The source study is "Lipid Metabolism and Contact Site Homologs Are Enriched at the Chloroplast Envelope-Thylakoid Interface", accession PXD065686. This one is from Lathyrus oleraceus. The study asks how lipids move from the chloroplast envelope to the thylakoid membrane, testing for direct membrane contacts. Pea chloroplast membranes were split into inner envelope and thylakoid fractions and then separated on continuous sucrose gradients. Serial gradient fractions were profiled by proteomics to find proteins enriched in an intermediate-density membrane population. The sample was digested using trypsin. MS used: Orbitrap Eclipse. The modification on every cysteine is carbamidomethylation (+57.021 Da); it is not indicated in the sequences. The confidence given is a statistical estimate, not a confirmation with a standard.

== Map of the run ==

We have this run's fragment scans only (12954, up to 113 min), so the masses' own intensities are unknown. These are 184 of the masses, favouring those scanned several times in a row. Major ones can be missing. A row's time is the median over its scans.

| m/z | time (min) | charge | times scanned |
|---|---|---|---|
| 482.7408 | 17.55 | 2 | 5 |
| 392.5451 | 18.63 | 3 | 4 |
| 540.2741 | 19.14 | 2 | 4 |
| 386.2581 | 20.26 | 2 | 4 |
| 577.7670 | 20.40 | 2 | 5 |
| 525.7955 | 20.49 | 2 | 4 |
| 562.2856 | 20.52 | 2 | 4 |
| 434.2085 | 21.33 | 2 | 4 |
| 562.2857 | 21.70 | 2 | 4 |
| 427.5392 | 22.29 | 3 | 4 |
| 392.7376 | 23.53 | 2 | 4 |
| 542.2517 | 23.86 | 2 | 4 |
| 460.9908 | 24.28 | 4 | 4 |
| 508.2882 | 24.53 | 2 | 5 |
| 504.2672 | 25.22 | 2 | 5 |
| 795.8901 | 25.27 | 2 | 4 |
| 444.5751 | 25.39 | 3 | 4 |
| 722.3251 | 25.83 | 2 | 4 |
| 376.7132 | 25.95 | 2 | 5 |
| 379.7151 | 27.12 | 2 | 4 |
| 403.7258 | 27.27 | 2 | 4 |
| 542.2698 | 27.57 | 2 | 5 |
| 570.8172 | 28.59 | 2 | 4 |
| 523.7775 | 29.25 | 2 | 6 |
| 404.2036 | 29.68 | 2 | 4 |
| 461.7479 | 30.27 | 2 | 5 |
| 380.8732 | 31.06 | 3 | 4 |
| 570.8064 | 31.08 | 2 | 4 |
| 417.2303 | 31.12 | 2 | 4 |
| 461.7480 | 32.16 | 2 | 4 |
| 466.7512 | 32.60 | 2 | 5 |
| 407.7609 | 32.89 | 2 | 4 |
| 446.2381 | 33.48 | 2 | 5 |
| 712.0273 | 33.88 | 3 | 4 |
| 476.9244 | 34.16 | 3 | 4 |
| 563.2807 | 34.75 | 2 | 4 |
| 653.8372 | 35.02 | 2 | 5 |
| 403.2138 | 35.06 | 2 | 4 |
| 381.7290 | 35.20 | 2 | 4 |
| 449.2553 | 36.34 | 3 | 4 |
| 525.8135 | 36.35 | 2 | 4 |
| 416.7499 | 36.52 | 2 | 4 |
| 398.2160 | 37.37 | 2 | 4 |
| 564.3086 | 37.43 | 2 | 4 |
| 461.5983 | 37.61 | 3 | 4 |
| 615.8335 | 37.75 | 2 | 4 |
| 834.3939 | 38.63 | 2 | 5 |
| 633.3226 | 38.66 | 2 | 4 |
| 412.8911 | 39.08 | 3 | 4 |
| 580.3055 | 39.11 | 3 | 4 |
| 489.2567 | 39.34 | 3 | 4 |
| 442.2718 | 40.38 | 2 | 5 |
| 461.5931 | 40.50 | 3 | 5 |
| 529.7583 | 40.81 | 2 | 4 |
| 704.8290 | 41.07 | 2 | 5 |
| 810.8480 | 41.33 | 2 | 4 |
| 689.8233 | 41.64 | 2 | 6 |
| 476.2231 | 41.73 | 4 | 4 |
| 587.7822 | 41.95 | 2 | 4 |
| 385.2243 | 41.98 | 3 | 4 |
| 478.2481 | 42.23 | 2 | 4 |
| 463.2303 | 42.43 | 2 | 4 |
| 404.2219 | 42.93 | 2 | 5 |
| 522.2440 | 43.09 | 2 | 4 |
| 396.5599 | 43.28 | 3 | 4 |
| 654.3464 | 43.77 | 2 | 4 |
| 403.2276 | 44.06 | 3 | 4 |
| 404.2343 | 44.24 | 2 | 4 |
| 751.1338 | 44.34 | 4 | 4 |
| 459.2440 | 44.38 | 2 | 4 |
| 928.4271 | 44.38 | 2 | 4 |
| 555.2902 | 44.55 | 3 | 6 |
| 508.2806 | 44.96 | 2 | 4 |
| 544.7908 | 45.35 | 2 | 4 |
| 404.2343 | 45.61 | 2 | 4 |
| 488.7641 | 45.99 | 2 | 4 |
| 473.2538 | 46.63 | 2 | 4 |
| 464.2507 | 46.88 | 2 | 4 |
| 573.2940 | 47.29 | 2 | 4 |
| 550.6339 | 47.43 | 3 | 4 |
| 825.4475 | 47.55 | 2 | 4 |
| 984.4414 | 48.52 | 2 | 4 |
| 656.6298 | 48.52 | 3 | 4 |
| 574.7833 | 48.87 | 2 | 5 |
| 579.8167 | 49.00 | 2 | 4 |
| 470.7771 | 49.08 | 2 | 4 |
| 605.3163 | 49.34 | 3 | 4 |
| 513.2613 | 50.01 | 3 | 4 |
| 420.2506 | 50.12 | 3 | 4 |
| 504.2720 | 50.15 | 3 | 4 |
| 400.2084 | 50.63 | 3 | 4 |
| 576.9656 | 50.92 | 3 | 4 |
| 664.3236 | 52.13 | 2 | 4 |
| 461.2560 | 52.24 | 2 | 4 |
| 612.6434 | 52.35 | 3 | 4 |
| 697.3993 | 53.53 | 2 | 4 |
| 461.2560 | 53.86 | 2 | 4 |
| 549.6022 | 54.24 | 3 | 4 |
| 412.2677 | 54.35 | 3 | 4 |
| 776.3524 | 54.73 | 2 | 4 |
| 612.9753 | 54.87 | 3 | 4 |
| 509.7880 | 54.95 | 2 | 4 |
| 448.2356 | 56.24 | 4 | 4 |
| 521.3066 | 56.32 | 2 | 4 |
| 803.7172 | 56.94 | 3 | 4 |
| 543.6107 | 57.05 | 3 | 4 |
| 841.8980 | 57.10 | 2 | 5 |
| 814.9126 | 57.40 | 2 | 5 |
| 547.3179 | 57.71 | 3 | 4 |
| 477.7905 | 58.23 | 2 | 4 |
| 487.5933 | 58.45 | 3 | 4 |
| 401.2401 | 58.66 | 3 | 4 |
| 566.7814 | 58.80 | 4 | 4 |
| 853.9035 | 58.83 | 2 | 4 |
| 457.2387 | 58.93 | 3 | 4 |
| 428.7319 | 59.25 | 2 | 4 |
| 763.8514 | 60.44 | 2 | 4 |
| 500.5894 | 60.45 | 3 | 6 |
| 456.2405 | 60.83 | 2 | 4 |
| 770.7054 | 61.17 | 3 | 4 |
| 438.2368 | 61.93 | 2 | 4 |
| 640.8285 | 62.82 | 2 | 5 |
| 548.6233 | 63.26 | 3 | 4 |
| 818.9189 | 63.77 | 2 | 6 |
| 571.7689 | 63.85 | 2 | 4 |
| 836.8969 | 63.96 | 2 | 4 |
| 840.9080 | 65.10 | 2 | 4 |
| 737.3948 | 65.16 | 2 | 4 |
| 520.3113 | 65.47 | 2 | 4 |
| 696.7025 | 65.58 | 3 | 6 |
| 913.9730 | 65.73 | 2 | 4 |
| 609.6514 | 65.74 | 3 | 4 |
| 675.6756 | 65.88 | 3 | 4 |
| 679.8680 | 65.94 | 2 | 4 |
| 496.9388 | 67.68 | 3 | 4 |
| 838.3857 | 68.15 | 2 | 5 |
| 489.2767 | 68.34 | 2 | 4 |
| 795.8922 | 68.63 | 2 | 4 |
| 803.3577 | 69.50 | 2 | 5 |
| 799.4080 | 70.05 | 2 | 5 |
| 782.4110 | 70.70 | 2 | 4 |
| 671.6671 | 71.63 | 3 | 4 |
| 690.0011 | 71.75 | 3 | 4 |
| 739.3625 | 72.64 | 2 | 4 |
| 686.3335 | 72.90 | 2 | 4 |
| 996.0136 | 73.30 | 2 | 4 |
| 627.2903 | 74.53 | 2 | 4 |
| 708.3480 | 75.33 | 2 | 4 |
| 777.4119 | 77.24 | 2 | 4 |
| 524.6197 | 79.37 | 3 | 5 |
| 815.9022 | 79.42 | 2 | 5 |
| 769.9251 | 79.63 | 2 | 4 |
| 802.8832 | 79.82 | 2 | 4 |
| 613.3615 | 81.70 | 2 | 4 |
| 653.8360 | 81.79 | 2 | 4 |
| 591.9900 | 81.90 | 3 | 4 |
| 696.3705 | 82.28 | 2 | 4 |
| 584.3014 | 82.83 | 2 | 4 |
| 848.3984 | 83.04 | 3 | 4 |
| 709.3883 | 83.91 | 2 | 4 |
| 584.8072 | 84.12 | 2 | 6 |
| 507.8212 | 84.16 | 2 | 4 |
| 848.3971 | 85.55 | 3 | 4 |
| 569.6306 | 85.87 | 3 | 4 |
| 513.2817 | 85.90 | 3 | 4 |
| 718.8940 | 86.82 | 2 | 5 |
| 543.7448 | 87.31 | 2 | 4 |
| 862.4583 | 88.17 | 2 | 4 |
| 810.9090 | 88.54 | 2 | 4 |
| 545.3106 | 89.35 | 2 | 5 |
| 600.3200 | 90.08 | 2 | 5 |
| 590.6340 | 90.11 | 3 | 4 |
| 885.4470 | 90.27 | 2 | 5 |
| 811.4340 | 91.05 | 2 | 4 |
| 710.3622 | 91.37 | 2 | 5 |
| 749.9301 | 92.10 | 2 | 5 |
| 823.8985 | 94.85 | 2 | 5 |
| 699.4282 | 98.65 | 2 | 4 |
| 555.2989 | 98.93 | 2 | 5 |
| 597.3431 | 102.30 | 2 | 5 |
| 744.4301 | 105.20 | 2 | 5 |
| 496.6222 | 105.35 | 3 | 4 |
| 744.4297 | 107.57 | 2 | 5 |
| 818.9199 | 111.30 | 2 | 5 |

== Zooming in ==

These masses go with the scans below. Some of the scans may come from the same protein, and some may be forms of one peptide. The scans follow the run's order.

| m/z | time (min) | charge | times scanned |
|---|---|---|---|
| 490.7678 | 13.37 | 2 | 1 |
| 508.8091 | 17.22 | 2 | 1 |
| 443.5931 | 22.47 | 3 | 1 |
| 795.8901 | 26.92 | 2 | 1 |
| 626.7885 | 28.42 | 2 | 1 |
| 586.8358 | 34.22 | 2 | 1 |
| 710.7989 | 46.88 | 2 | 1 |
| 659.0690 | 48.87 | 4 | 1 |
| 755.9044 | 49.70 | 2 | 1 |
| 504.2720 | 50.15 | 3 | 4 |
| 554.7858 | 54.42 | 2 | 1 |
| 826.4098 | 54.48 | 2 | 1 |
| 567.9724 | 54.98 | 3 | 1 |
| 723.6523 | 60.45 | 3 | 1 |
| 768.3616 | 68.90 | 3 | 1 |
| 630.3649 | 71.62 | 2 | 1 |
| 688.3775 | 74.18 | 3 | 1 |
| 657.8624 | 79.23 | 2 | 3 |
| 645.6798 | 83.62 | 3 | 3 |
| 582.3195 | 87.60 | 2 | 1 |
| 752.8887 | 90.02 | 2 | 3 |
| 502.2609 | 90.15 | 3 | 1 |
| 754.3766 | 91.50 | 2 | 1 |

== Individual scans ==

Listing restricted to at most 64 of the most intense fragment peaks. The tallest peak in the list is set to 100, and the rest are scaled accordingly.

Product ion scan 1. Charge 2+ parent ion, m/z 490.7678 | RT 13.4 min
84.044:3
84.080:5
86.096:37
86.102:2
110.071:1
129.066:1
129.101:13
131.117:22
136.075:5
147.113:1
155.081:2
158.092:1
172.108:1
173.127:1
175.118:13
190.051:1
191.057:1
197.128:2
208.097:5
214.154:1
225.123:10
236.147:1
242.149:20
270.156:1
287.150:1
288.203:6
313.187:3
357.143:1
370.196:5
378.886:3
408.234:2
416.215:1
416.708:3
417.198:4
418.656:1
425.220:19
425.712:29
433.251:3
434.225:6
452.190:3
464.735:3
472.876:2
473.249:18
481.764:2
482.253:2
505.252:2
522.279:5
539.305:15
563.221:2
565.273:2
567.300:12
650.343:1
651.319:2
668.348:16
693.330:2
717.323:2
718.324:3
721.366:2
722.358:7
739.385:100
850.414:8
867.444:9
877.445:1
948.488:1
Fragment annotation: 175.12 is y1, 288.20 is y2, 539.31 is y4, 270.16 is y4++, 668.35 is y5, 739.39 is y6, 370.20 is y6++, 867.44 is y7, 434.23 is y7++, 242.15 is b2, 313.19 is b3, 693.33 is b6, 158.09 is y1-NH3, 408.23 is y3-NH3, 522.28 is y4-NH3, 650.34 is y5-H2O, 651.32 is y5-NH3, 722.36 is y6-NH3, 850.41 is y7-NH3, 425.22 is y7-H2O++, 425.71 is y7-NH3++, 225.12 is b2-NH3, 214.15 is a2, 481.76 is precursor-H2O++, 482.25 is precursor-NH3++, 452.19 is internal-AENH, 84.04 is immonium E-H2O, 86.10 is immonium L/I, 110.07 is immonium H
Likeliest peptide: LQAENHIR
Reliability: very high

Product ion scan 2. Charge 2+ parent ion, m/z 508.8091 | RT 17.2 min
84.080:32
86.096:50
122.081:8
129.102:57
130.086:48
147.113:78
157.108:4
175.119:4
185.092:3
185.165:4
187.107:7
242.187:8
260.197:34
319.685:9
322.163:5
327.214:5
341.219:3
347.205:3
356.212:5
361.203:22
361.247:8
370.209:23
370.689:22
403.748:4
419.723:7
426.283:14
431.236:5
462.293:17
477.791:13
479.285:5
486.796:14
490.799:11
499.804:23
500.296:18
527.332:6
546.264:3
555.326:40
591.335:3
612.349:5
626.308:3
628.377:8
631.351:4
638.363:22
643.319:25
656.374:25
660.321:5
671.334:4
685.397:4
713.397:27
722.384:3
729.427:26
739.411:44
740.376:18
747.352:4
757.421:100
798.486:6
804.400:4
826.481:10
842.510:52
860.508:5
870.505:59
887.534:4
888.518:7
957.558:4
Fragment annotation: 147.11 is y1, 260.20 is y2, 361.25 is y3, 462.29 is y4, 591.34 is y5, 860.51 is y8, 327.21 is b3, 426.28 is b4, 555.33 is b5, 656.37 is b6, 757.42 is b7, 870.51 is b8, 129.10 is y1-H2O, 130.09 is y1-NH3, 242.19 is y2-H2O, 638.36 is b6-H2O, 319.69 is b6-H2O++, 739.41 is b7-H2O, 370.21 is b7-H2O++, 527.33 is a5, 628.38 is a6, 729.43 is a7, 842.51 is a8, 499.80 is precursor-H2O++, 500.30 is precursor-NH3++, 84.08 is immonium K-NH3, 86.10 is immonium L/I
Likeliest peptide: RAVVETTLK
Reliability: very high

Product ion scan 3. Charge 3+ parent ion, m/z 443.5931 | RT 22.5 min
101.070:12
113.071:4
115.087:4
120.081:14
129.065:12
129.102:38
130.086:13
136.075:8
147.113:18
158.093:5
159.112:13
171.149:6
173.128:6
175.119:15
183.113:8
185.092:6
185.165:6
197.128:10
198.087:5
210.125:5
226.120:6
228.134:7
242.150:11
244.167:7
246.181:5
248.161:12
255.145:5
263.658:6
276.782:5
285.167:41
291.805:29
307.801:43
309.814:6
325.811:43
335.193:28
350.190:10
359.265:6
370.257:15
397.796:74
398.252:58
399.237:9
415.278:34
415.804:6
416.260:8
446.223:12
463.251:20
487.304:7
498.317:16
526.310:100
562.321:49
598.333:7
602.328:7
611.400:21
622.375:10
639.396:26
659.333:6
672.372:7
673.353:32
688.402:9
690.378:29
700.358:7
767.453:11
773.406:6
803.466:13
Fragment annotation: 147.11 is y1, 248.16 is y2, 335.19 is y3, 463.25 is y4, 562.32 is y5, 690.38 is y6, 803.47 is y7, 285.17 is b2, 398.25 is b3, 526.31 is b4, 263.66 is b4++, 639.40 is b5, 767.45 is b6, 129.10 is y1-H2O, 130.09 is y1-NH3, 446.22 is y4-NH3, 672.37 is y6-H2O, 673.35 is y6-NH3, 255.15 is b4-NH3++, 370.26 is a3, 498.32 is a4, 611.40 is a5, 228.13 is internal-QV, 242.15 is internal-QL, 101.07 is immonium Q
Likeliest peptide: RQLQLQVQSTK
Reliability: very high

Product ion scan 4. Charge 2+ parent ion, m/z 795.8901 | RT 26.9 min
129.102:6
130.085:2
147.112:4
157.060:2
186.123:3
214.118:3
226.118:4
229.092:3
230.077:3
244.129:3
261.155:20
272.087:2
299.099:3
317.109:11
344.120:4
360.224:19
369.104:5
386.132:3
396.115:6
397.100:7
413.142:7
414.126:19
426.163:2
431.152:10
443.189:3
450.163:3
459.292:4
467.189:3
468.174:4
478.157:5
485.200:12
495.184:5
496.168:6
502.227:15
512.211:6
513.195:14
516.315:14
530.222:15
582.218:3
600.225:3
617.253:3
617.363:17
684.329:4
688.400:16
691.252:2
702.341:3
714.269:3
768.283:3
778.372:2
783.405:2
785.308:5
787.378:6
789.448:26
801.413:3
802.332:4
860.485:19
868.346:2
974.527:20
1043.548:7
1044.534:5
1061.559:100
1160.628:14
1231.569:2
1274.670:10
Fragment annotation: 147.11 is y1, 261.16 is y2, 360.22 is y3, 459.29 is y4, 516.32 is y5, 617.36 is y6, 688.40 is y7, 789.45 is y8, 860.49 is y9, 974.53 is y10, 1061.56 is y11, 1160.63 is y12, 1274.67 is y13, 317.11 is b3, 431.15 is b4, 530.22 is b5, 617.25 is b6, 802.33 is b8, 129.10 is y1-H2O, 130.09 is y1-NH3, 244.13 is y2-NH3, 1043.55 is y11-H2O, 1044.53 is y11-NH3, 299.10 is b3-H2O, 413.14 is b4-H2O, 414.13 is b4-NH3, 512.21 is b5-H2O, 513.20 is b5-NH3, 600.23 is b6-NH3, 714.27 is b7-NH3, 785.31 is b8-NH3, 502.23 is a5, 787.38 is precursor-NH3++, 186.12 is internal-NV-CO, 214.12 is internal-NV, 229.09 is internal-NN, 230.08 is internal-N(deam)N, 344.12 is internal-N(deam)NN, 443.19 is internal-N(deam)NNV
Likeliest peptide: SN(deam)NNVSNATATGVVNK
Reliability: moderate
Competing matches: SNN(deam)NVSNATATGVVNK (very low)

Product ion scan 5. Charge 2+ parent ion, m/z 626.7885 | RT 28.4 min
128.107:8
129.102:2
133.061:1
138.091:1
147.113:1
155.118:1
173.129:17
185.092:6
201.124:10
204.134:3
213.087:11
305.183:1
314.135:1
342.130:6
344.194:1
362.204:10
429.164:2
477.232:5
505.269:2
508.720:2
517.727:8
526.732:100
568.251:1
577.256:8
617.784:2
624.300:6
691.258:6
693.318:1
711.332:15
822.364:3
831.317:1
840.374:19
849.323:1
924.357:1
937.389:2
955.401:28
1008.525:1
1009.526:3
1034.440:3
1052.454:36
Fragment annotation: 147.11 is y1, 204.13 is y2, 305.18 is y3, 362.20 is y4, 477.23 is y5, 624.30 is y6, 711.33 is y7, 840.37 is y8, 955.40 is y9, 1052.45 is y10, 526.73 is y10++, 577.26 is y11++, 201.12 is b2, 129.10 is y1-H2O, 344.19 is y4-H2O, 693.32 is y7-H2O, 822.36 is y8-H2O, 937.39 is y9-H2O, 1034.44 is y10-H2O, 517.73 is y10-H2O++, 568.25 is y11-H2O++, 173.13 is a2, 617.78 is precursor-H2O++, 185.09 is internal-PD-CO, 213.09 is internal-PD, 314.14 is internal-TPD, 342.13 is internal-PDE, 429.16 is internal-PDES, 691.26 is internal-PDESFD
Likeliest peptide: VTPDESFDGTGK
Reliability: very high

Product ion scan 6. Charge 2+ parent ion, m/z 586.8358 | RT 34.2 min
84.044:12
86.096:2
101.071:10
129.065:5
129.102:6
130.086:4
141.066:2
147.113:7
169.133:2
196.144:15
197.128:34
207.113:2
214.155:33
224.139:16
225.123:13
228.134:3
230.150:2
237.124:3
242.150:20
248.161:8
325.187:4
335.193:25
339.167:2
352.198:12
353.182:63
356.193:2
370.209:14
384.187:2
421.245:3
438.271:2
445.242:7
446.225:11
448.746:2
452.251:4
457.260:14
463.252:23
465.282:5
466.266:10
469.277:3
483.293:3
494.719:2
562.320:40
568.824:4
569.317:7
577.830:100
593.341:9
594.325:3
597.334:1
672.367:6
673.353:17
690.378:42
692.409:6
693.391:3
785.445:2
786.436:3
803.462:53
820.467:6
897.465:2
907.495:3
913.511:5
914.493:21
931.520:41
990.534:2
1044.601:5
Relative to scan 3, the neutral mass is about 156.10 Da lighter. The peaks in common include that scan's y1, y2, y3, y4, y5, y6 and y7. Shifted by that mass: scan 3's b3 to 242.15 (b2 here), b4 to 370.21 (b3 here), b5 to 483.29 (b4 here).
Fragment annotation: 147.11 is y1, 248.16 is y2, 335.19 is y3, 463.25 is y4, 562.32 is y5, 690.38 is y6, 803.46 is y7, 931.52 is y8, 466.27 is y8++, 1044.60 is y9, 242.15 is b2, 370.21 is b3, 483.29 is b4, 129.10 is y1-H2O, 130.09 is y1-NH3, 230.15 is y2-H2O, 445.24 is y4-H2O, 446.23 is y4-NH3, 672.37 is y6-H2O, 673.35 is y6-NH3, 785.45 is y7-H2O, 786.44 is y7-NH3, 913.51 is y8-H2O, 914.49 is y8-NH3, 457.26 is y8-H2O++, 224.14 is b2-H2O, 225.12 is b2-NH3, 352.20 is b3-H2O, 353.18 is b3-NH3, 465.28 is b4-H2O, 593.34 is b5-H2O, 594.33 is b5-NH3, 692.41 is b6-H2O, 693.39 is b6-NH3, 820.47 is b7-H2O, 907.50 is b8-H2O, 101.07 is a1, 214.16 is a2, 577.83 is precursor-H2O++, 228.13 is internal-QV, 356.19 is internal-QVQ, 469.28 is internal-QLQV, 84.04 is immonium Q-NH3, 86.10 is immonium L/I
Likeliest peptide: QLQLQVQSTK
Reliability: very high

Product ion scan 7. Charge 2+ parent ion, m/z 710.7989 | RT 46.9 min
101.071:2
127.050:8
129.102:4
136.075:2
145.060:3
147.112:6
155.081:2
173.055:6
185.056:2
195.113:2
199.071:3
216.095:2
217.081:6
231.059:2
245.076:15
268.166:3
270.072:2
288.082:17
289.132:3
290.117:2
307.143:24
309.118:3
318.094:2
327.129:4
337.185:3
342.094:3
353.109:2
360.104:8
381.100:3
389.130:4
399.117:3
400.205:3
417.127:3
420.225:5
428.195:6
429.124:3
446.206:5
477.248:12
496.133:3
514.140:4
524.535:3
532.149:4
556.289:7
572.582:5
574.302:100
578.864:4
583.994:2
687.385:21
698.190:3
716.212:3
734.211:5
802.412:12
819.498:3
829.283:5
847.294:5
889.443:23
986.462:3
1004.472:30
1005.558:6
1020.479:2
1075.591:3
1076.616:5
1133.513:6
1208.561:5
Fragment annotation: 147.11 is y1, 307.14 is y2, 420.23 is y3, 477.25 is y4, 574.30 is y5, 687.39 is y6, 802.41 is y7, 889.44 is y8, 1004.47 is y9, 1133.51 is y10, 173.06 is b2, 288.08 is b3, 417.13 is b4, 532.15 is b5, 734.21 is b7, 847.29 is b8, 129.10 is y1-H2O, 289.13 is y2-H2O, 290.12 is y2-NH3, 986.46 is y9-H2O, 270.07 is b3-H2O, 399.12 is b4-H2O, 514.14 is b5-H2O, 829.28 is b8-H2O, 145.06 is a2, 389.13 is a4, 155.08 is internal-PG, 217.08 is internal-DE-CO, 231.06 is internal-DD, 245.08 is internal-DE, 268.17 is internal-LPG, 318.09 is internal-DSD, 342.09 is internal-DDE-H2O, 360.10 is internal-DDE, 428.20 is internal-PGLC
Likeliest peptide: GDDEDSDLPGLCK
Reliability: very high

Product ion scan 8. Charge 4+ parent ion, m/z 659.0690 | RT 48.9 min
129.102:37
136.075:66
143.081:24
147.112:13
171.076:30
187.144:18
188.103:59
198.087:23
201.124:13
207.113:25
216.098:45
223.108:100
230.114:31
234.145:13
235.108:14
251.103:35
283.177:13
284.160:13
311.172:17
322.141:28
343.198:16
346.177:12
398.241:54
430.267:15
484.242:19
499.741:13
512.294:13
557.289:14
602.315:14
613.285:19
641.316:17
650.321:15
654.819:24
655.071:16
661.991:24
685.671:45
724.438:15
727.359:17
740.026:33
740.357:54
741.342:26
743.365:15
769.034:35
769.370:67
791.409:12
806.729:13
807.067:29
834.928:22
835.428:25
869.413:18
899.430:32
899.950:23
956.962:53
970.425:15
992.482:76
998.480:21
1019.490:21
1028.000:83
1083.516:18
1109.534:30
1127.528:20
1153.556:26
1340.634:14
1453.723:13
Fragment annotation: 147.11 is y1, 234.15 is y2, 484.24 is y4, 613.29 is y5, 741.34 is y6, 998.48 is y8, 499.74 is y8++, 1127.53 is y9, 1340.63 is y11, 1453.72 is y12, 727.36 is y12++, 791.41 is y13++, 834.93 is y14++, 956.96 is y16++, 992.48 is y17++, 661.99 is y17+++, 1028.00 is y18++, 685.67 is y18+++, 1109.53 is y19++, 740.03 is y19+++, 769.03 is y20+++, 806.73 is y21+++, 216.10 is b2, 650.32 is b6, 129.10 is y1-H2O, 1019.49 is y18-NH3++, 198.09 is b2-H2O, 311.17 is b3-H2O, 188.10 is a2, 654.82 is precursor-NH3++++, 143.08 is internal-AA, 201.12 is internal-LS, 207.11 is internal-YA-CO, 223.11 is internal-SY-CO, 235.11 is internal-YA, 251.10 is internal-SY, 322.14 is internal-SYA, 136.08 is immonium Y, 655.07 is precursor-NH3++++ 13C, 740.36 is y19+++ 13C, 769.37 is y20+++ 13C, 807.07 is y21+++ 13C, 835.43 is y14++ 13C
Likeliest peptide: NTLSYAADESKLNVEEKQESYSK
Reliability: very high

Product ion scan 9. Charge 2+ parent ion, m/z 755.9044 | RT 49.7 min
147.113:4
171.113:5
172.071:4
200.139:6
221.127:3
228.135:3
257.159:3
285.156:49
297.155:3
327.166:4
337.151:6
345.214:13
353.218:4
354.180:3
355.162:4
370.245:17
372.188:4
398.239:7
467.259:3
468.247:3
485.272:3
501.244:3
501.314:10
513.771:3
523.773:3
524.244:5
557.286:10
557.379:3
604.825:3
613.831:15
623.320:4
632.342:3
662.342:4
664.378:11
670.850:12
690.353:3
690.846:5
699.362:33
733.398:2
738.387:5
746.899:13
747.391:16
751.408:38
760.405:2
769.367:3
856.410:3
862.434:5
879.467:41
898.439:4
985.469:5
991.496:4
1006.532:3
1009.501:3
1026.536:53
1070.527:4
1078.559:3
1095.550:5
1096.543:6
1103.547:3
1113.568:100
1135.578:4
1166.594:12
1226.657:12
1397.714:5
Fragment annotation: 147.11 is y1, 345.21 is y3, 501.31 is y4, 664.38 is y5, 751.41 is y6, 879.47 is y7, 1026.54 is y8, 513.77 is y8++, 1113.57 is y9, 557.29 is y9++, 1226.66 is y10, 613.83 is y10++, 670.85 is y11++, 1397.71 is y12, 699.36 is y12++, 171.11 is b2, 285.16 is b3, 398.24 is b4, 485.27 is b5, 632.34 is b6, 760.41 is b7, 1166.59 is b10, 733.40 is y6-H2O, 862.43 is y7-NH3, 1009.50 is y8-NH3, 1095.55 is y9-H2O, 1096.54 is y9-NH3, 604.83 is y10-H2O++, 662.34 is y11-NH3++, 690.35 is y12-H2O++, 690.85 is y12-NH3++, 467.26 is b5-H2O, 468.25 is b5-NH3, 623.32 is b11-H2O++, 257.16 is a3, 370.25 is a4, 746.90 is precursor-H2O++, 747.39 is precursor-NH3++, 172.07 is internal-GN, 200.14 is internal-NL-CO, 228.14 is internal-NL, 372.19 is internal-GNLS
Likeliest peptide: IGNLSFQSYRPTK
Reliability: very high

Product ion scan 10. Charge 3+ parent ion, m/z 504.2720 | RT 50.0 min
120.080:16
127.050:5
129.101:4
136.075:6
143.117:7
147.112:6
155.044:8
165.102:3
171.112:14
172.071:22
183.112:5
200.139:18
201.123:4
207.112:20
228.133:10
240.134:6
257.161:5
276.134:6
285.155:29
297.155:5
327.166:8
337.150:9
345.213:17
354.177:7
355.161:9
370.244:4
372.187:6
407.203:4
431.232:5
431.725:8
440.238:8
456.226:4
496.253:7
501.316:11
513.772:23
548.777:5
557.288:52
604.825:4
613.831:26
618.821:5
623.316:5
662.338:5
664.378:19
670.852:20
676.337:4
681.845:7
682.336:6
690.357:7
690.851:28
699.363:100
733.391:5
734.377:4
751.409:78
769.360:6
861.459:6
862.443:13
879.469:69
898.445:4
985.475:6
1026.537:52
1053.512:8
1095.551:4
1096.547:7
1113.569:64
The same neutral mass as scan 9, at another charge and at about the same time. Recurring here: that scan's y7, y8, y8++, y9, y9++, y10++, y11++ and y12++.
Fragment annotation: 147.11 is y1, 345.21 is y3, 501.32 is y4, 664.38 is y5, 751.41 is y6, 879.47 is y7, 440.24 is y7++, 1026.54 is y8, 513.77 is y8++, 1113.57 is y9, 557.29 is y9++, 613.83 is y10++, 670.85 is y11++, 699.36 is y12++, 171.11 is b2, 285.16 is b3, 129.10 is y1-H2O, 734.38 is y6-NH3, 861.46 is y7-H2O, 862.44 is y7-NH3, 431.23 is y7-H2O++, 431.73 is y7-NH3++, 1095.55 is y9-H2O, 1096.55 is y9-NH3, 548.78 is y9-NH3++, 604.83 is y10-H2O++, 662.34 is y11-NH3++, 690.36 is y12-H2O++, 690.85 is y12-NH3++, 623.32 is b11-H2O++, 143.12 is a2, 257.16 is a3, 172.07 is internal-GN, 183.11 is internal-LS-H2O, 200.14 is internal-NL-CO, 201.12 is internal-LS, 228.13 is internal-NL, 276.13 is internal-FQ, 372.19 is internal-GNLS, 407.20 is internal-SYR, 120.08 is immonium F, 136.08 is immonium Y
Likeliest peptide: IGNLSFQSYRPTK
Reliability: very high

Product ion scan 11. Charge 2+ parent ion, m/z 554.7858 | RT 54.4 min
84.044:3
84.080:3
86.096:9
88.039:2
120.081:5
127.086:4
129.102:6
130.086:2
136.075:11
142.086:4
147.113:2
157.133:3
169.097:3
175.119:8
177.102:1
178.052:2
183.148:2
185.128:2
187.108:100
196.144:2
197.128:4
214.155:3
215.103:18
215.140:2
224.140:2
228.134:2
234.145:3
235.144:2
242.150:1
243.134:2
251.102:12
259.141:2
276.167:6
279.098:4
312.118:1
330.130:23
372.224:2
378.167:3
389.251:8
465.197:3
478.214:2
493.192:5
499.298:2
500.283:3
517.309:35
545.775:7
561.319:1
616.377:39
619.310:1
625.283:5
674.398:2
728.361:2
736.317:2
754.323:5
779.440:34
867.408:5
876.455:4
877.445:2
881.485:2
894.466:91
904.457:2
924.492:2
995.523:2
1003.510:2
Fragment annotation: 175.12 is y1, 276.17 is y2, 389.25 is y3, 517.31 is y4, 616.38 is y5, 779.44 is y6, 894.47 is y7, 215.10 is b2, 330.13 is b3, 493.19 is b4, 259.14 is y2-NH3, 372.22 is y3-NH3, 499.30 is y4-H2O, 500.28 is y4-NH3, 876.46 is y7-H2O, 877.45 is y7-NH3, 312.12 is b3-H2O, 88.04 is a1, 187.11 is a2, 465.20 is a4, 545.78 is precursor-H2O++, 197.13 is internal-LT-H2O, 214.16 is internal-QL-CO, 215.14 is internal-LT, 228.13 is internal-VQ, 242.15 is internal-QL, 251.10 is internal-DY-CO, 279.10 is internal-DY, 378.17 is internal-VDY, 84.04 is immonium Q-NH3, 86.10 is immonium L/I, 136.08 is immonium Y
Likeliest peptide: DVDYVQLTR
Reliability: very high

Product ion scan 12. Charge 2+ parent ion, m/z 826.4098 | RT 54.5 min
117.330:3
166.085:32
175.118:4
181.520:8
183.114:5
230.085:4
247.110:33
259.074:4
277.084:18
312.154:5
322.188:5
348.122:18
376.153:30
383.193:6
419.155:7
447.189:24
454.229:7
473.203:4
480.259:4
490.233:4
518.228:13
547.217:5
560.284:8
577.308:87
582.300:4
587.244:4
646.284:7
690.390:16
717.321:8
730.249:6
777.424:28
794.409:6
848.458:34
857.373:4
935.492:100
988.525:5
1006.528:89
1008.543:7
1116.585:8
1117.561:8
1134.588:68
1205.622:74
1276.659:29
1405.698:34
Fragment annotation: 175.12 is y1, 322.19 is y2, 480.26 is y4, 577.31 is y5, 690.39 is y6, 777.42 is y7, 848.46 is y8, 935.49 is y9, 1006.53 is y10, 1134.59 is y11, 1205.62 is y12, 1276.66 is y13, 1405.70 is y14, 247.11 is b2, 376.15 is b3, 447.19 is b4, 518.23 is b5, 646.28 is b6, 717.32 is b7, 560.28 is y5-NH3, 988.53 is y10-H2O, 1116.59 is y11-H2O, 1117.56 is y11-NH3, 183.11 is b2-CH4SO, 312.15 is b3-CH4SO, 383.19 is b4-CH4SO, 454.23 is b5-CH4SO, 857.37 is b9-H2O, 490.23 is a5, 794.41 is precursor-CH4SO++, 259.07 is internal-M(ox)E-H2O, 277.08 is internal-M(ox)E, 348.12 is internal-M(ox)EA, 419.16 is internal-M(ox)EAA
Likeliest peptide: VM(ox)EAAQASASLPGTFR
Reliability: very high

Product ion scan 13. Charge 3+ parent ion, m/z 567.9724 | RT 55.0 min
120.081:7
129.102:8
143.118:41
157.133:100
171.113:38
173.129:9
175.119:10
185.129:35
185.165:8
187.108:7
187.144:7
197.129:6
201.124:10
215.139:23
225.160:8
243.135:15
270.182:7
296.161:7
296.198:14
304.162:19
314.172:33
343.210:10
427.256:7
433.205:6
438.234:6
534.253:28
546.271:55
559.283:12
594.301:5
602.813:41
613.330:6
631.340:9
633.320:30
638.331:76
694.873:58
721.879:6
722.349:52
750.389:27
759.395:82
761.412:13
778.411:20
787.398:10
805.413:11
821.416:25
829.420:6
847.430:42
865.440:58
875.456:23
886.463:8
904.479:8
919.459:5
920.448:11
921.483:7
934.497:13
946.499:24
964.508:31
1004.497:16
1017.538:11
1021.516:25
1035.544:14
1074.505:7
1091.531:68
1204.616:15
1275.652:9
Fragment annotation: 175.12 is y1, 304.16 is y2, 433.21 is y3, 534.25 is y4, 633.32 is y5, 761.41 is y6, 875.46 is y7, 438.23 is y7++, 1004.50 is y8, 1091.53 is y9, 546.27 is y9++, 1204.62 is y10, 602.81 is y10++, 1275.65 is y11, 638.33 is y11++, 694.87 is y12++, 759.40 is y13++, 185.13 is b2, 314.17 is b3, 427.26 is b4, 1074.51 is y9-NH3, 594.30 is y10-NH3++, 750.39 is y13-H2O++, 296.16 is b3-H2O, 157.13 is a2, 173.13 is internal-IS-CO, 201.12 is internal-IS, 215.14 is internal-LE-CO, 243.14 is internal-LE
Likeliest peptide: ALELAISENKVTEER
Reliability: very high

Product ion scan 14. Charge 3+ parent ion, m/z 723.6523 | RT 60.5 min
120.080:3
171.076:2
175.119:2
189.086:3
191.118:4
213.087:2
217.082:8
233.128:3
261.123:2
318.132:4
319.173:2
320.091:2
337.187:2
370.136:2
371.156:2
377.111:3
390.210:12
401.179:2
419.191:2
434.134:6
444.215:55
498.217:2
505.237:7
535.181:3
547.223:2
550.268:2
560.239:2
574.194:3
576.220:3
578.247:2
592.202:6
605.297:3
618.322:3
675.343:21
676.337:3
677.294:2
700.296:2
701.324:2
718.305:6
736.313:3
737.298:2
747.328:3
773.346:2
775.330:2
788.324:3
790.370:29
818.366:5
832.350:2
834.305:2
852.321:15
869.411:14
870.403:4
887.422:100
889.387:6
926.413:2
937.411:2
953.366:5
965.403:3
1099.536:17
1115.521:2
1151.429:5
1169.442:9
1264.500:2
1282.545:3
Fragment annotation: no ion series assigned
Likeliest peptide: no reliable match
A peptide near this m/z would explain some peaks: TDTPYGTGGGM(ox)DLPNGLDASGR, 3+, precursor 723.33. Ions: 175.12 is y1, 217.08 is b2, 318.13 is b3, 319.17 is y3, 390.21 is y4, 505.24 is y5, 578.25 is b5, 618.32 is y6, 675.34 is y7, 736.31 is b7, 1169.44 is b12

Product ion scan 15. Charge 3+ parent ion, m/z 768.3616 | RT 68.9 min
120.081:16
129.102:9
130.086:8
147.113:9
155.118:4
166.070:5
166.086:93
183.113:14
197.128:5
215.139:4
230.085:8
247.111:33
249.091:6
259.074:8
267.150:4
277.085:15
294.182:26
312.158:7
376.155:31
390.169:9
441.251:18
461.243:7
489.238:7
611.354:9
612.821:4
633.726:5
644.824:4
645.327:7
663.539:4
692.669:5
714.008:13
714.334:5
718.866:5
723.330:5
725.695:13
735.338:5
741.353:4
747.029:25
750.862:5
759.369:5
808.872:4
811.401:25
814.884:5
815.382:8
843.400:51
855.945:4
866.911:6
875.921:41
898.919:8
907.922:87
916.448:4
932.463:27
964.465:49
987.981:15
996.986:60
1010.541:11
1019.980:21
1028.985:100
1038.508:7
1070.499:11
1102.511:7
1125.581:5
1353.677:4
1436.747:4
Fragment annotation: 147.11 is y1, 294.18 is y2, 441.25 is y3, 611.35 is y5, 1010.54 is y8, 1125.58 is y9, 612.82 is y10++, 1353.68 is y11, 750.86 is y12++, 814.88 is y13++, 843.40 is y14++, 907.92 is y15++, 964.47 is y16++, 1028.99 is y17++, 1102.51 is y18++, 735.34 is y18+++, 247.11 is b2, 376.16 is b3, 489.24 is b4, 129.10 is y1-H2O, 130.09 is y1-NH3, 718.87 is y12-CH4SO++, 811.40 is y14-CH4SO++, 875.92 is y15-CH4SO++, 898.92 is y15-H2O++, 932.46 is y16-CH4SO++, 996.99 is y17-CH4SO++, 1019.98 is y17-H2O++, 1070.50 is y18-CH4SO++, 183.11 is b2-CH4SO, 312.16 is b3-CH4SO, 461.24 is a4, 747.03 is precursor-CH4SO+++, 249.09 is internal-M(ox)E-CO, 259.07 is internal-M(ox)E-H2O, 277.09 is internal-M(ox)E, 390.17 is internal-M(ox)EI, 120.08 is immonium F, 815.38 is y13++ 13C
Likeliest peptide: VM(ox)EIEGQM(ox)EVDRNEGLFFK
Reliability: very high

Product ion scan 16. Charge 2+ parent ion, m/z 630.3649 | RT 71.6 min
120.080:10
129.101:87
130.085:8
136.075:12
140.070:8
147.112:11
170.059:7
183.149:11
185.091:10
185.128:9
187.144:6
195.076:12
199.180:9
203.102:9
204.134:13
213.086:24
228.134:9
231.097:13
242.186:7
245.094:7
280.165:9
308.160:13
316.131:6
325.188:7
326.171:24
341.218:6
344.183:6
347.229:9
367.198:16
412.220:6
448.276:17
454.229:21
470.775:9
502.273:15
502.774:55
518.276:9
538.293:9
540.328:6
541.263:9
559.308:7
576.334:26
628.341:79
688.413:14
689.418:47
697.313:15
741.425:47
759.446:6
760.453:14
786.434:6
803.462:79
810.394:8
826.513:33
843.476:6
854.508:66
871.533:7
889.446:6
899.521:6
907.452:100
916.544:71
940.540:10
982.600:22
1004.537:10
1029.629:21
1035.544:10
Fragment annotation: 147.11 is y1, 347.23 is y3, 448.28 is y4, 576.33 is y5, 689.42 is y6, 803.46 is y7, 916.54 is y8, 1029.63 is y9, 231.10 is b2, 344.18 is b3, 129.10 is y1-H2O, 130.09 is y1-NH3, 242.19 is y2-H2O, 559.31 is y5-NH3, 786.43 is y7-NH3, 899.52 is y8-NH3, 213.09 is b2-H2O, 326.17 is b3-H2O, 203.10 is a2, 341.22 is internal-ILN
Likeliest peptide: ETILNIQTSLK
Reliability: very high
Further peaks fit a co-eluting peptide: RTVVGDLLKPLNSEYGK, 3+, precursor 630.35. Ions: 204.13 is y2, 367.20 is y3, 628.34 is b6, 697.31 is y6, 741.43 is b7, 810.39 is y7, 854.51 is b8, 907.45 is y8, 982.60 is b9, 1035.54 is y9

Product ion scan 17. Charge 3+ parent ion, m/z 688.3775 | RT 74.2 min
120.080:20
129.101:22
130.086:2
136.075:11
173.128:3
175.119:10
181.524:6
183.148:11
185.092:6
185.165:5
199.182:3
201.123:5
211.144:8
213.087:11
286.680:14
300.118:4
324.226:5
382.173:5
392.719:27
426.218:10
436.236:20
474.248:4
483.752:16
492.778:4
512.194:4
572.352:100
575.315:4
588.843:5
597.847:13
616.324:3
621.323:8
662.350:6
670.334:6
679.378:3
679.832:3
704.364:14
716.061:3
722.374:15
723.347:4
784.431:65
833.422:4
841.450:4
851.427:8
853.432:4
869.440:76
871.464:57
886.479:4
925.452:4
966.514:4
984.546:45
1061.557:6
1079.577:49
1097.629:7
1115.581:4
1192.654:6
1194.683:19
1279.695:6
Fragment annotation: 175.12 is y1, 572.35 is y5, 286.68 is y5++, 784.43 is y7, 392.72 is y7++, 871.46 is y8, 436.24 is y8++, 984.55 is y9, 492.78 is y9++, 1097.63 is y10, 1194.68 is y11, 597.85 is y11++, 886.48 is y16++, 621.32 is b5, 722.37 is b6, 869.44 is b7, 483.75 is b8++, 1079.58 is b9, 1192.65 is b10, 1279.70 is b11, 588.84 is y11-H2O++, 704.36 is b6-H2O, 851.43 is b7-H2O, 426.22 is b7-H2O++, 1061.56 is b9-H2O, 841.45 is a7, 173.13 is internal-LS-CO, 183.15 is internal-PI-CO, 185.09 is internal-SP, 201.12 is internal-LS, 211.14 is internal-PI, 213.09 is internal-PD, 300.12 is internal-SPD, 324.23 is internal-PIL, 120.08 is immonium F, 136.08 is immonium Y
Likeliest peptide: KYSEITFPILSPDPATKR
Reliability: very high

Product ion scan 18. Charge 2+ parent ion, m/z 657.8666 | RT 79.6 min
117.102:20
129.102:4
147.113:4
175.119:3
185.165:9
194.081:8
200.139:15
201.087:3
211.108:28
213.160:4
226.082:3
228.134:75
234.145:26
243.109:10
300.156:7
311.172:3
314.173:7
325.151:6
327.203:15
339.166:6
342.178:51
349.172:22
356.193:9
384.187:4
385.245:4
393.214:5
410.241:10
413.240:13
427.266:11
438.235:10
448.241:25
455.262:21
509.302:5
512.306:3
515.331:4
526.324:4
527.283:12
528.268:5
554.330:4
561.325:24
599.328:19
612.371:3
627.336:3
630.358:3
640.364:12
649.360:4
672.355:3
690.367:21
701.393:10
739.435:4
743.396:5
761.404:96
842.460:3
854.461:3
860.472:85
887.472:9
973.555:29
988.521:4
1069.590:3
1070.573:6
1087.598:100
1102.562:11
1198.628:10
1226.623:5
Fragment annotation: 147.11 is y1, 234.15 is y2, 349.17 is y3, 448.24 is y4, 561.33 is y5, 690.37 is y6, 761.40 is y7, 860.47 is y8, 973.56 is y9, 1087.60 is y10, 228.13 is b2, 342.18 is b3, 455.26 is b4, 554.33 is b5, 129.10 is y1-H2O, 672.36 is y6-H2O, 743.40 is y7-H2O, 842.46 is y8-H2O, 1069.59 is y10-H2O, 1070.57 is y10-NH3, 1198.63 is y11-NH3, 599.33 is y11-H2O++, 211.11 is b2-NH3, 325.15 is b3-NH3, 438.24 is b4-NH3, 200.14 is a2, 427.27 is a4, 649.36 is precursor-NH3++, 201.09 is internal-AE, 243.11 is internal-QN, 300.16 is internal-VAE, 314.17 is internal-AEI, 356.19 is internal-QNL, 413.24 is internal-LVAE
Likeliest peptide: VQNLVAEIVDSK
Reliability: very high
Further peaks fit a co-eluting peptide: VINTWADIINR, 2+, precursor 657.86. Ions: 175.12 is y1, 213.16 is b2, 327.20 is b3, 515.33 is y4, 630.36 is y5, 701.39 is y6, 887.47 is y7, 988.52 is y8, 1102.56 is y9

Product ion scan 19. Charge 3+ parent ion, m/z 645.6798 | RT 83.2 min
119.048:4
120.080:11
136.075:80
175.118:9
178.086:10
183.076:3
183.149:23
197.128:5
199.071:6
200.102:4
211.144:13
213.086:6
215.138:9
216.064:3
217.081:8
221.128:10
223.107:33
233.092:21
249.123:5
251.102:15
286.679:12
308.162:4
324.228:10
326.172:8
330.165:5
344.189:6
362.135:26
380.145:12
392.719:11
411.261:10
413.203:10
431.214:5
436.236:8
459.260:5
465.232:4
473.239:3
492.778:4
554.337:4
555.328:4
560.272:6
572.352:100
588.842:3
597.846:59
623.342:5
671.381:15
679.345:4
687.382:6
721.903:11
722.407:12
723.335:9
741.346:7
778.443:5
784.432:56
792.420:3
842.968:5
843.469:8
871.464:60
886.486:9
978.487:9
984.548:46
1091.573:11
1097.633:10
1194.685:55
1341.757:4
Against scan 17, the neutral mass is about 128.09 Da lighter. Recurring here: that scan's y8, y8++, y9, y9++, y10, y11, y11++ and y16++. Moved by the same mass: scan 17's b7 to 741.35 (b6 here).
Fragment annotation: 175.12 is y1, 572.35 is y5, 286.68 is y5++, 687.38 is y6, 784.43 is y7, 392.72 is y7++, 871.46 is y8, 436.24 is y8++, 984.55 is y9, 492.78 is y9++, 1097.63 is y10, 1194.69 is y11, 597.85 is y11++, 1341.76 is y12, 671.38 is y12++, 721.90 is y13++, 778.44 is y14++, 842.97 is y15++, 886.49 is y16++, 251.10 is b2, 380.15 is b3, 741.35 is b6, 554.34 is y5-H2O, 555.33 is y5-NH3, 588.84 is y11-H2O++, 233.09 is b2-H2O, 362.14 is b3-H2O, 723.34 is b6-H2O, 223.11 is a2, 183.15 is internal-PI-CO, 197.13 is internal-IT-H2O, 199.07 is internal-SE-H2O, 211.14 is internal-PI, 213.09 is internal-PD, 215.14 is internal-IT, 217.08 is internal-SE, 221.13 is internal-TF-CO, 249.12 is internal-TF, 324.23 is internal-PIL, 330.17 is internal-SEI, 411.26 is internal-PILS, 413.20 is internal-LSPD, 431.21 is internal-SEIT, 459.26 is internal-ITFP, 623.34 is internal-PILSPD, 120.08 is immonium F, 136.08 is immonium Y, 722.41 is y13++ 13C, 843.47 is y15++ 13C
Likeliest peptide: YSEITFPILSPDPATKR
Reliability: very high

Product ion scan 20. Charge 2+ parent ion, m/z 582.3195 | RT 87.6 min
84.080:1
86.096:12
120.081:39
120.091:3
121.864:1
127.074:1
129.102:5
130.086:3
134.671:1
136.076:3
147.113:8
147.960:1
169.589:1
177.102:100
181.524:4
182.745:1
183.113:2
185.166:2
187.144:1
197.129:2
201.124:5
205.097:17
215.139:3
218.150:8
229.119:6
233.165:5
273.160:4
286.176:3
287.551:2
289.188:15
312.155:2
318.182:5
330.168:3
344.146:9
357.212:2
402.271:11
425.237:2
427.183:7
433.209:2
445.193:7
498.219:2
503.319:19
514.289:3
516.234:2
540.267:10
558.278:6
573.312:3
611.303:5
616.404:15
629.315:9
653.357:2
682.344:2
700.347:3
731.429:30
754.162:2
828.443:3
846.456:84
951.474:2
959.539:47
Fragment annotation: 147.11 is y1, 218.15 is y2, 289.19 is y3, 402.27 is y4, 503.32 is y5, 616.40 is y6, 731.43 is y7, 846.46 is y8, 959.54 is y9, 205.10 is b2, 318.18 is b3, 433.21 is b4, 129.10 is y1-H2O, 130.09 is y1-NH3, 201.12 is y2-NH3, 357.21 is y7-H2O++, 828.44 is y8-H2O, 177.10 is a2, 573.31 is precursor-H2O++, 187.14 is internal-IT-CO, 197.13 is internal-IT-H2O, 215.14 is internal-IT, 229.12 is internal-LD, 286.18 is internal-TLA, 312.16 is internal-DIT-H2O, 330.17 is internal-DIT, 344.15 is internal-LDD, 445.19 is internal-DDIT, 84.08 is immonium K-NH3, 86.10 is immonium L/I, 120.08 is immonium F
Likeliest peptide: GFLDDITLAAK
Reliability: very high

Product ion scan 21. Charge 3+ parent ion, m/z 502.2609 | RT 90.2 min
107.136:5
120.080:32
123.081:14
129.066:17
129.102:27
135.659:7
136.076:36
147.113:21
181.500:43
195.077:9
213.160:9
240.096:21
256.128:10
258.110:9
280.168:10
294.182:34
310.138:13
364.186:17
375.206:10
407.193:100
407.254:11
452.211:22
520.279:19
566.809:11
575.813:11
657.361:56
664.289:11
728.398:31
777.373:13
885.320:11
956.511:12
Fragment annotation: 147.11 is y1, 294.18 is y2, 657.36 is y5, 728.40 is y6, 956.51 is y8, 575.81 is y10++, 258.11 is b2, 452.21 is b4, 664.29 is b6, 777.37 is b7, 129.10 is y1-H2O, 566.81 is y10-H2O++, 240.10 is b2-H2O, 310.14 is internal-PPD, 364.19 is internal-SYL, 407.19 is internal-PPPD, 520.28 is internal-PPPDL, 120.08 is immonium F, 136.08 is immonium Y
Likeliest peptide: EQPPPDLASYLFK
Reliability: very high

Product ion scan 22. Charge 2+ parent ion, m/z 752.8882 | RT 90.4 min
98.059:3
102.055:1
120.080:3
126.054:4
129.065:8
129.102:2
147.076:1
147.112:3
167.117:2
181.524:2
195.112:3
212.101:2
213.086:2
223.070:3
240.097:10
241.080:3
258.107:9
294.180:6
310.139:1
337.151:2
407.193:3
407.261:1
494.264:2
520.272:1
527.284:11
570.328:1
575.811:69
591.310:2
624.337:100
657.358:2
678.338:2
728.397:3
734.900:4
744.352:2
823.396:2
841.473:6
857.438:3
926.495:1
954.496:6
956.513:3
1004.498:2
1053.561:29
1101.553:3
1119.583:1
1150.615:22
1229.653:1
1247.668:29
The same neutral mass as scan 21, at another charge and at about the same time. Recurring here: scan 21's b2, y1, y2, y5, y6, y8 and y10++.
Fragment annotation: 147.11 is y1, 294.18 is y2, 407.26 is y3, 570.33 is y4, 657.36 is y5, 728.40 is y6, 841.47 is y7, 956.51 is y8, 1053.56 is y9, 527.28 is y9++, 1150.62 is y10, 575.81 is y10++, 1247.67 is y11, 624.34 is y11++, 258.11 is b2, 129.10 is y1-H2O, 1229.65 is y11-H2O, 240.10 is b2-H2O, 241.08 is b2-NH3, 337.15 is b3-H2O, 102.06 is a1, 167.12 is internal-PP-CO, 195.11 is internal-PP, 213.09 is internal-PD, 310.14 is internal-PPD, 407.19 is internal-PPPD, 494.26 is internal-PPDLA, 591.31 is internal-PPPDLA, 120.08 is immonium F
Likeliest peptide: EQPPPDLASYLFK
Reliability: very high

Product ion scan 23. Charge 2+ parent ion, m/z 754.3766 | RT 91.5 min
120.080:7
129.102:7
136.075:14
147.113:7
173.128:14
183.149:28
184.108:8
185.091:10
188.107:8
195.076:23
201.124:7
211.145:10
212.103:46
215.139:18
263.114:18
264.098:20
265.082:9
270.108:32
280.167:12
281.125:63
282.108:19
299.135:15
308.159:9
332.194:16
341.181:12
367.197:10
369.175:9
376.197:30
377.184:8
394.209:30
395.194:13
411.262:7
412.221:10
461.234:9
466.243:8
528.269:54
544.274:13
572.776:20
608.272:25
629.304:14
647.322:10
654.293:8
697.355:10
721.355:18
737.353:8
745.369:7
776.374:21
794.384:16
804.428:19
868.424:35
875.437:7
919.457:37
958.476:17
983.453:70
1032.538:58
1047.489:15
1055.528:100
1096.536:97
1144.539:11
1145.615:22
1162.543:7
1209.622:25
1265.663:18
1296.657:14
Fragment annotation: 147.11 is y1, 332.19 is y3, 461.23 is y4, 608.27 is y5, 721.36 is y6, 868.42 is y7, 983.45 is y8, 1096.54 is y9, 1209.62 is y10, 1296.66 is y11, 697.36 is y12++, 212.10 is b2, 299.14 is b3, 412.22 is b4, 129.10 is y1-H2O, 201.12 is y2-NH3, 544.27 is y5-CH4SO, 804.43 is y7-CH4SO, 919.46 is y8-CH4SO, 1032.54 is y9-CH4SO, 1145.62 is y10-CH4SO, 195.08 is b2-NH3, 281.13 is b3-H2O, 282.11 is b3-NH3, 394.21 is b4-H2O, 395.19 is b4-NH3, 184.11 is a2, 745.37 is precursor-H2O++, 185.09 is internal-PS, 411.26 is internal-PSII, 120.08 is immonium F
Likeliest peptide: NPSIIDFIM(ox)ENAK
Reliability: very high

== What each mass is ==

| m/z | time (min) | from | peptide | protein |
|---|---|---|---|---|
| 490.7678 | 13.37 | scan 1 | LQAENHIR | NAD(P)-binding domain-containing protein (A0A9D4X7J3) |
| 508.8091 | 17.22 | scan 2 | RAVVETTLK | ARC6 IMS domain-containing protein (A0A9D4W021) |
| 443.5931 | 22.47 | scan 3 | RQLQLQVQSTK | Mitochondrial adenine nucleotide transporter BTL3 (A0A9D4WUH5) |
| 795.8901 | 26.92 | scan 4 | SN(deam)NNVSNATATGVVNK (site uncertain) | a variant or close relative of petA |
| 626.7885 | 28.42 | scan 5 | VTPDESFDGTGK | PDZ domain-containing protein (A0A9D4VWN6) |
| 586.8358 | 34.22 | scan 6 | QLQLQVQSTK | Mitochondrial adenine nucleotide transporter BTL3 (A0A9D4WUH5) |
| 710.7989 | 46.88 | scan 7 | GDDEDSDLPGLCK | ARC6 IMS domain-containing protein (A0A9D4W021) |
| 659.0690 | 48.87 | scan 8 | NTLSYAADESKLNVEEKQESYSK | FAX1 |
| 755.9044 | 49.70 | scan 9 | IGNLSFQSYRPTK | petA |
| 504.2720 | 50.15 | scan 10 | IGNLSFQSYRPTK | petA |
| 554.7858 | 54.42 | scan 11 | DVDYVQLTR | Embryo defective 2759 (A0A9D5AIR1) |
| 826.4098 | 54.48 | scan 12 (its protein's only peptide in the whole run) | VM(ox)EAAQASASLPGTFR | Variant 2 (A0A9D4W1M5) (rests on one peptide) |
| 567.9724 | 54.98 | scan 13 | ALELAISENKVTEER | Chloroplast lumen common family protein (A0A9D4WP59) |
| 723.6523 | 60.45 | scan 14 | unlabelled | - |
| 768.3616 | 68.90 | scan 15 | VM(ox)EIEGQM(ox)EVDRNEGLFFK | Transmembrane protein (A0A9D4VZ21) |
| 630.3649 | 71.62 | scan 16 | ETILNIQTSLK | RCK N-terminal domain-containing protein (A0A9D4W978) |
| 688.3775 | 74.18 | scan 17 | KYSEITFPILSPDPATKR | petA |
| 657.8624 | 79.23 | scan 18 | VQNLVAEIVDSK | RCK N-terminal domain-containing protein (A0A9D4W978) |
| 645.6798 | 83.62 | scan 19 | YSEITFPILSPDPATKR | petA |
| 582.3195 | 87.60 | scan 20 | GFLDDITLAAK | Chloroplast lumen common family protein (A0A9D4WP59) |
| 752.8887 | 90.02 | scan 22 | EQPPPDLASYLFK | ATP-dependent Clp protease proteolytic subunit (A0A9D4XE19) |
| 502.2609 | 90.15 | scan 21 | EQPPPDLASYLFK | ATP-dependent Clp protease proteolytic subunit (A0A9D4XE19) |
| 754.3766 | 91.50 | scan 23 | NPSIIDFIM(ox)ENAK | ARC6 IMS domain-containing protein (A0A9D4W021) |

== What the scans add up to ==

- Scans 2, 7 and 23: 3 peptides of ARC6 IMS domain-containing protein (KIW84_060142, A0A9D4W021). These scans cover residues 440-465 and 742-750 of its 794 residues.
- Scans 3 and 6: 2 peptides of Mitochondrial adenine nucleotide transporter BTL3 (KIW84_054018, A0A9D4WUH5). These scans cover residues 363-373 of its 424 residues.
- Scans 4, 9, 10, 17 and 19: 4 peptides of Cytochrome f (petA, P00155) or of its close relatives.
- Scans 13 and 20: 2 peptides of Chloroplast lumen common family protein (KIW84_052083, A0A9D4WP59). These scans cover residues 233-247 and 319-329 of its 348 residues.
- Scans 16 and 18: 2 peptides of RCK N-terminal domain-containing protein (KIW84_063574, A0A9D4W978). These scans cover residues 661-671 and 717-728 of its 850 residues.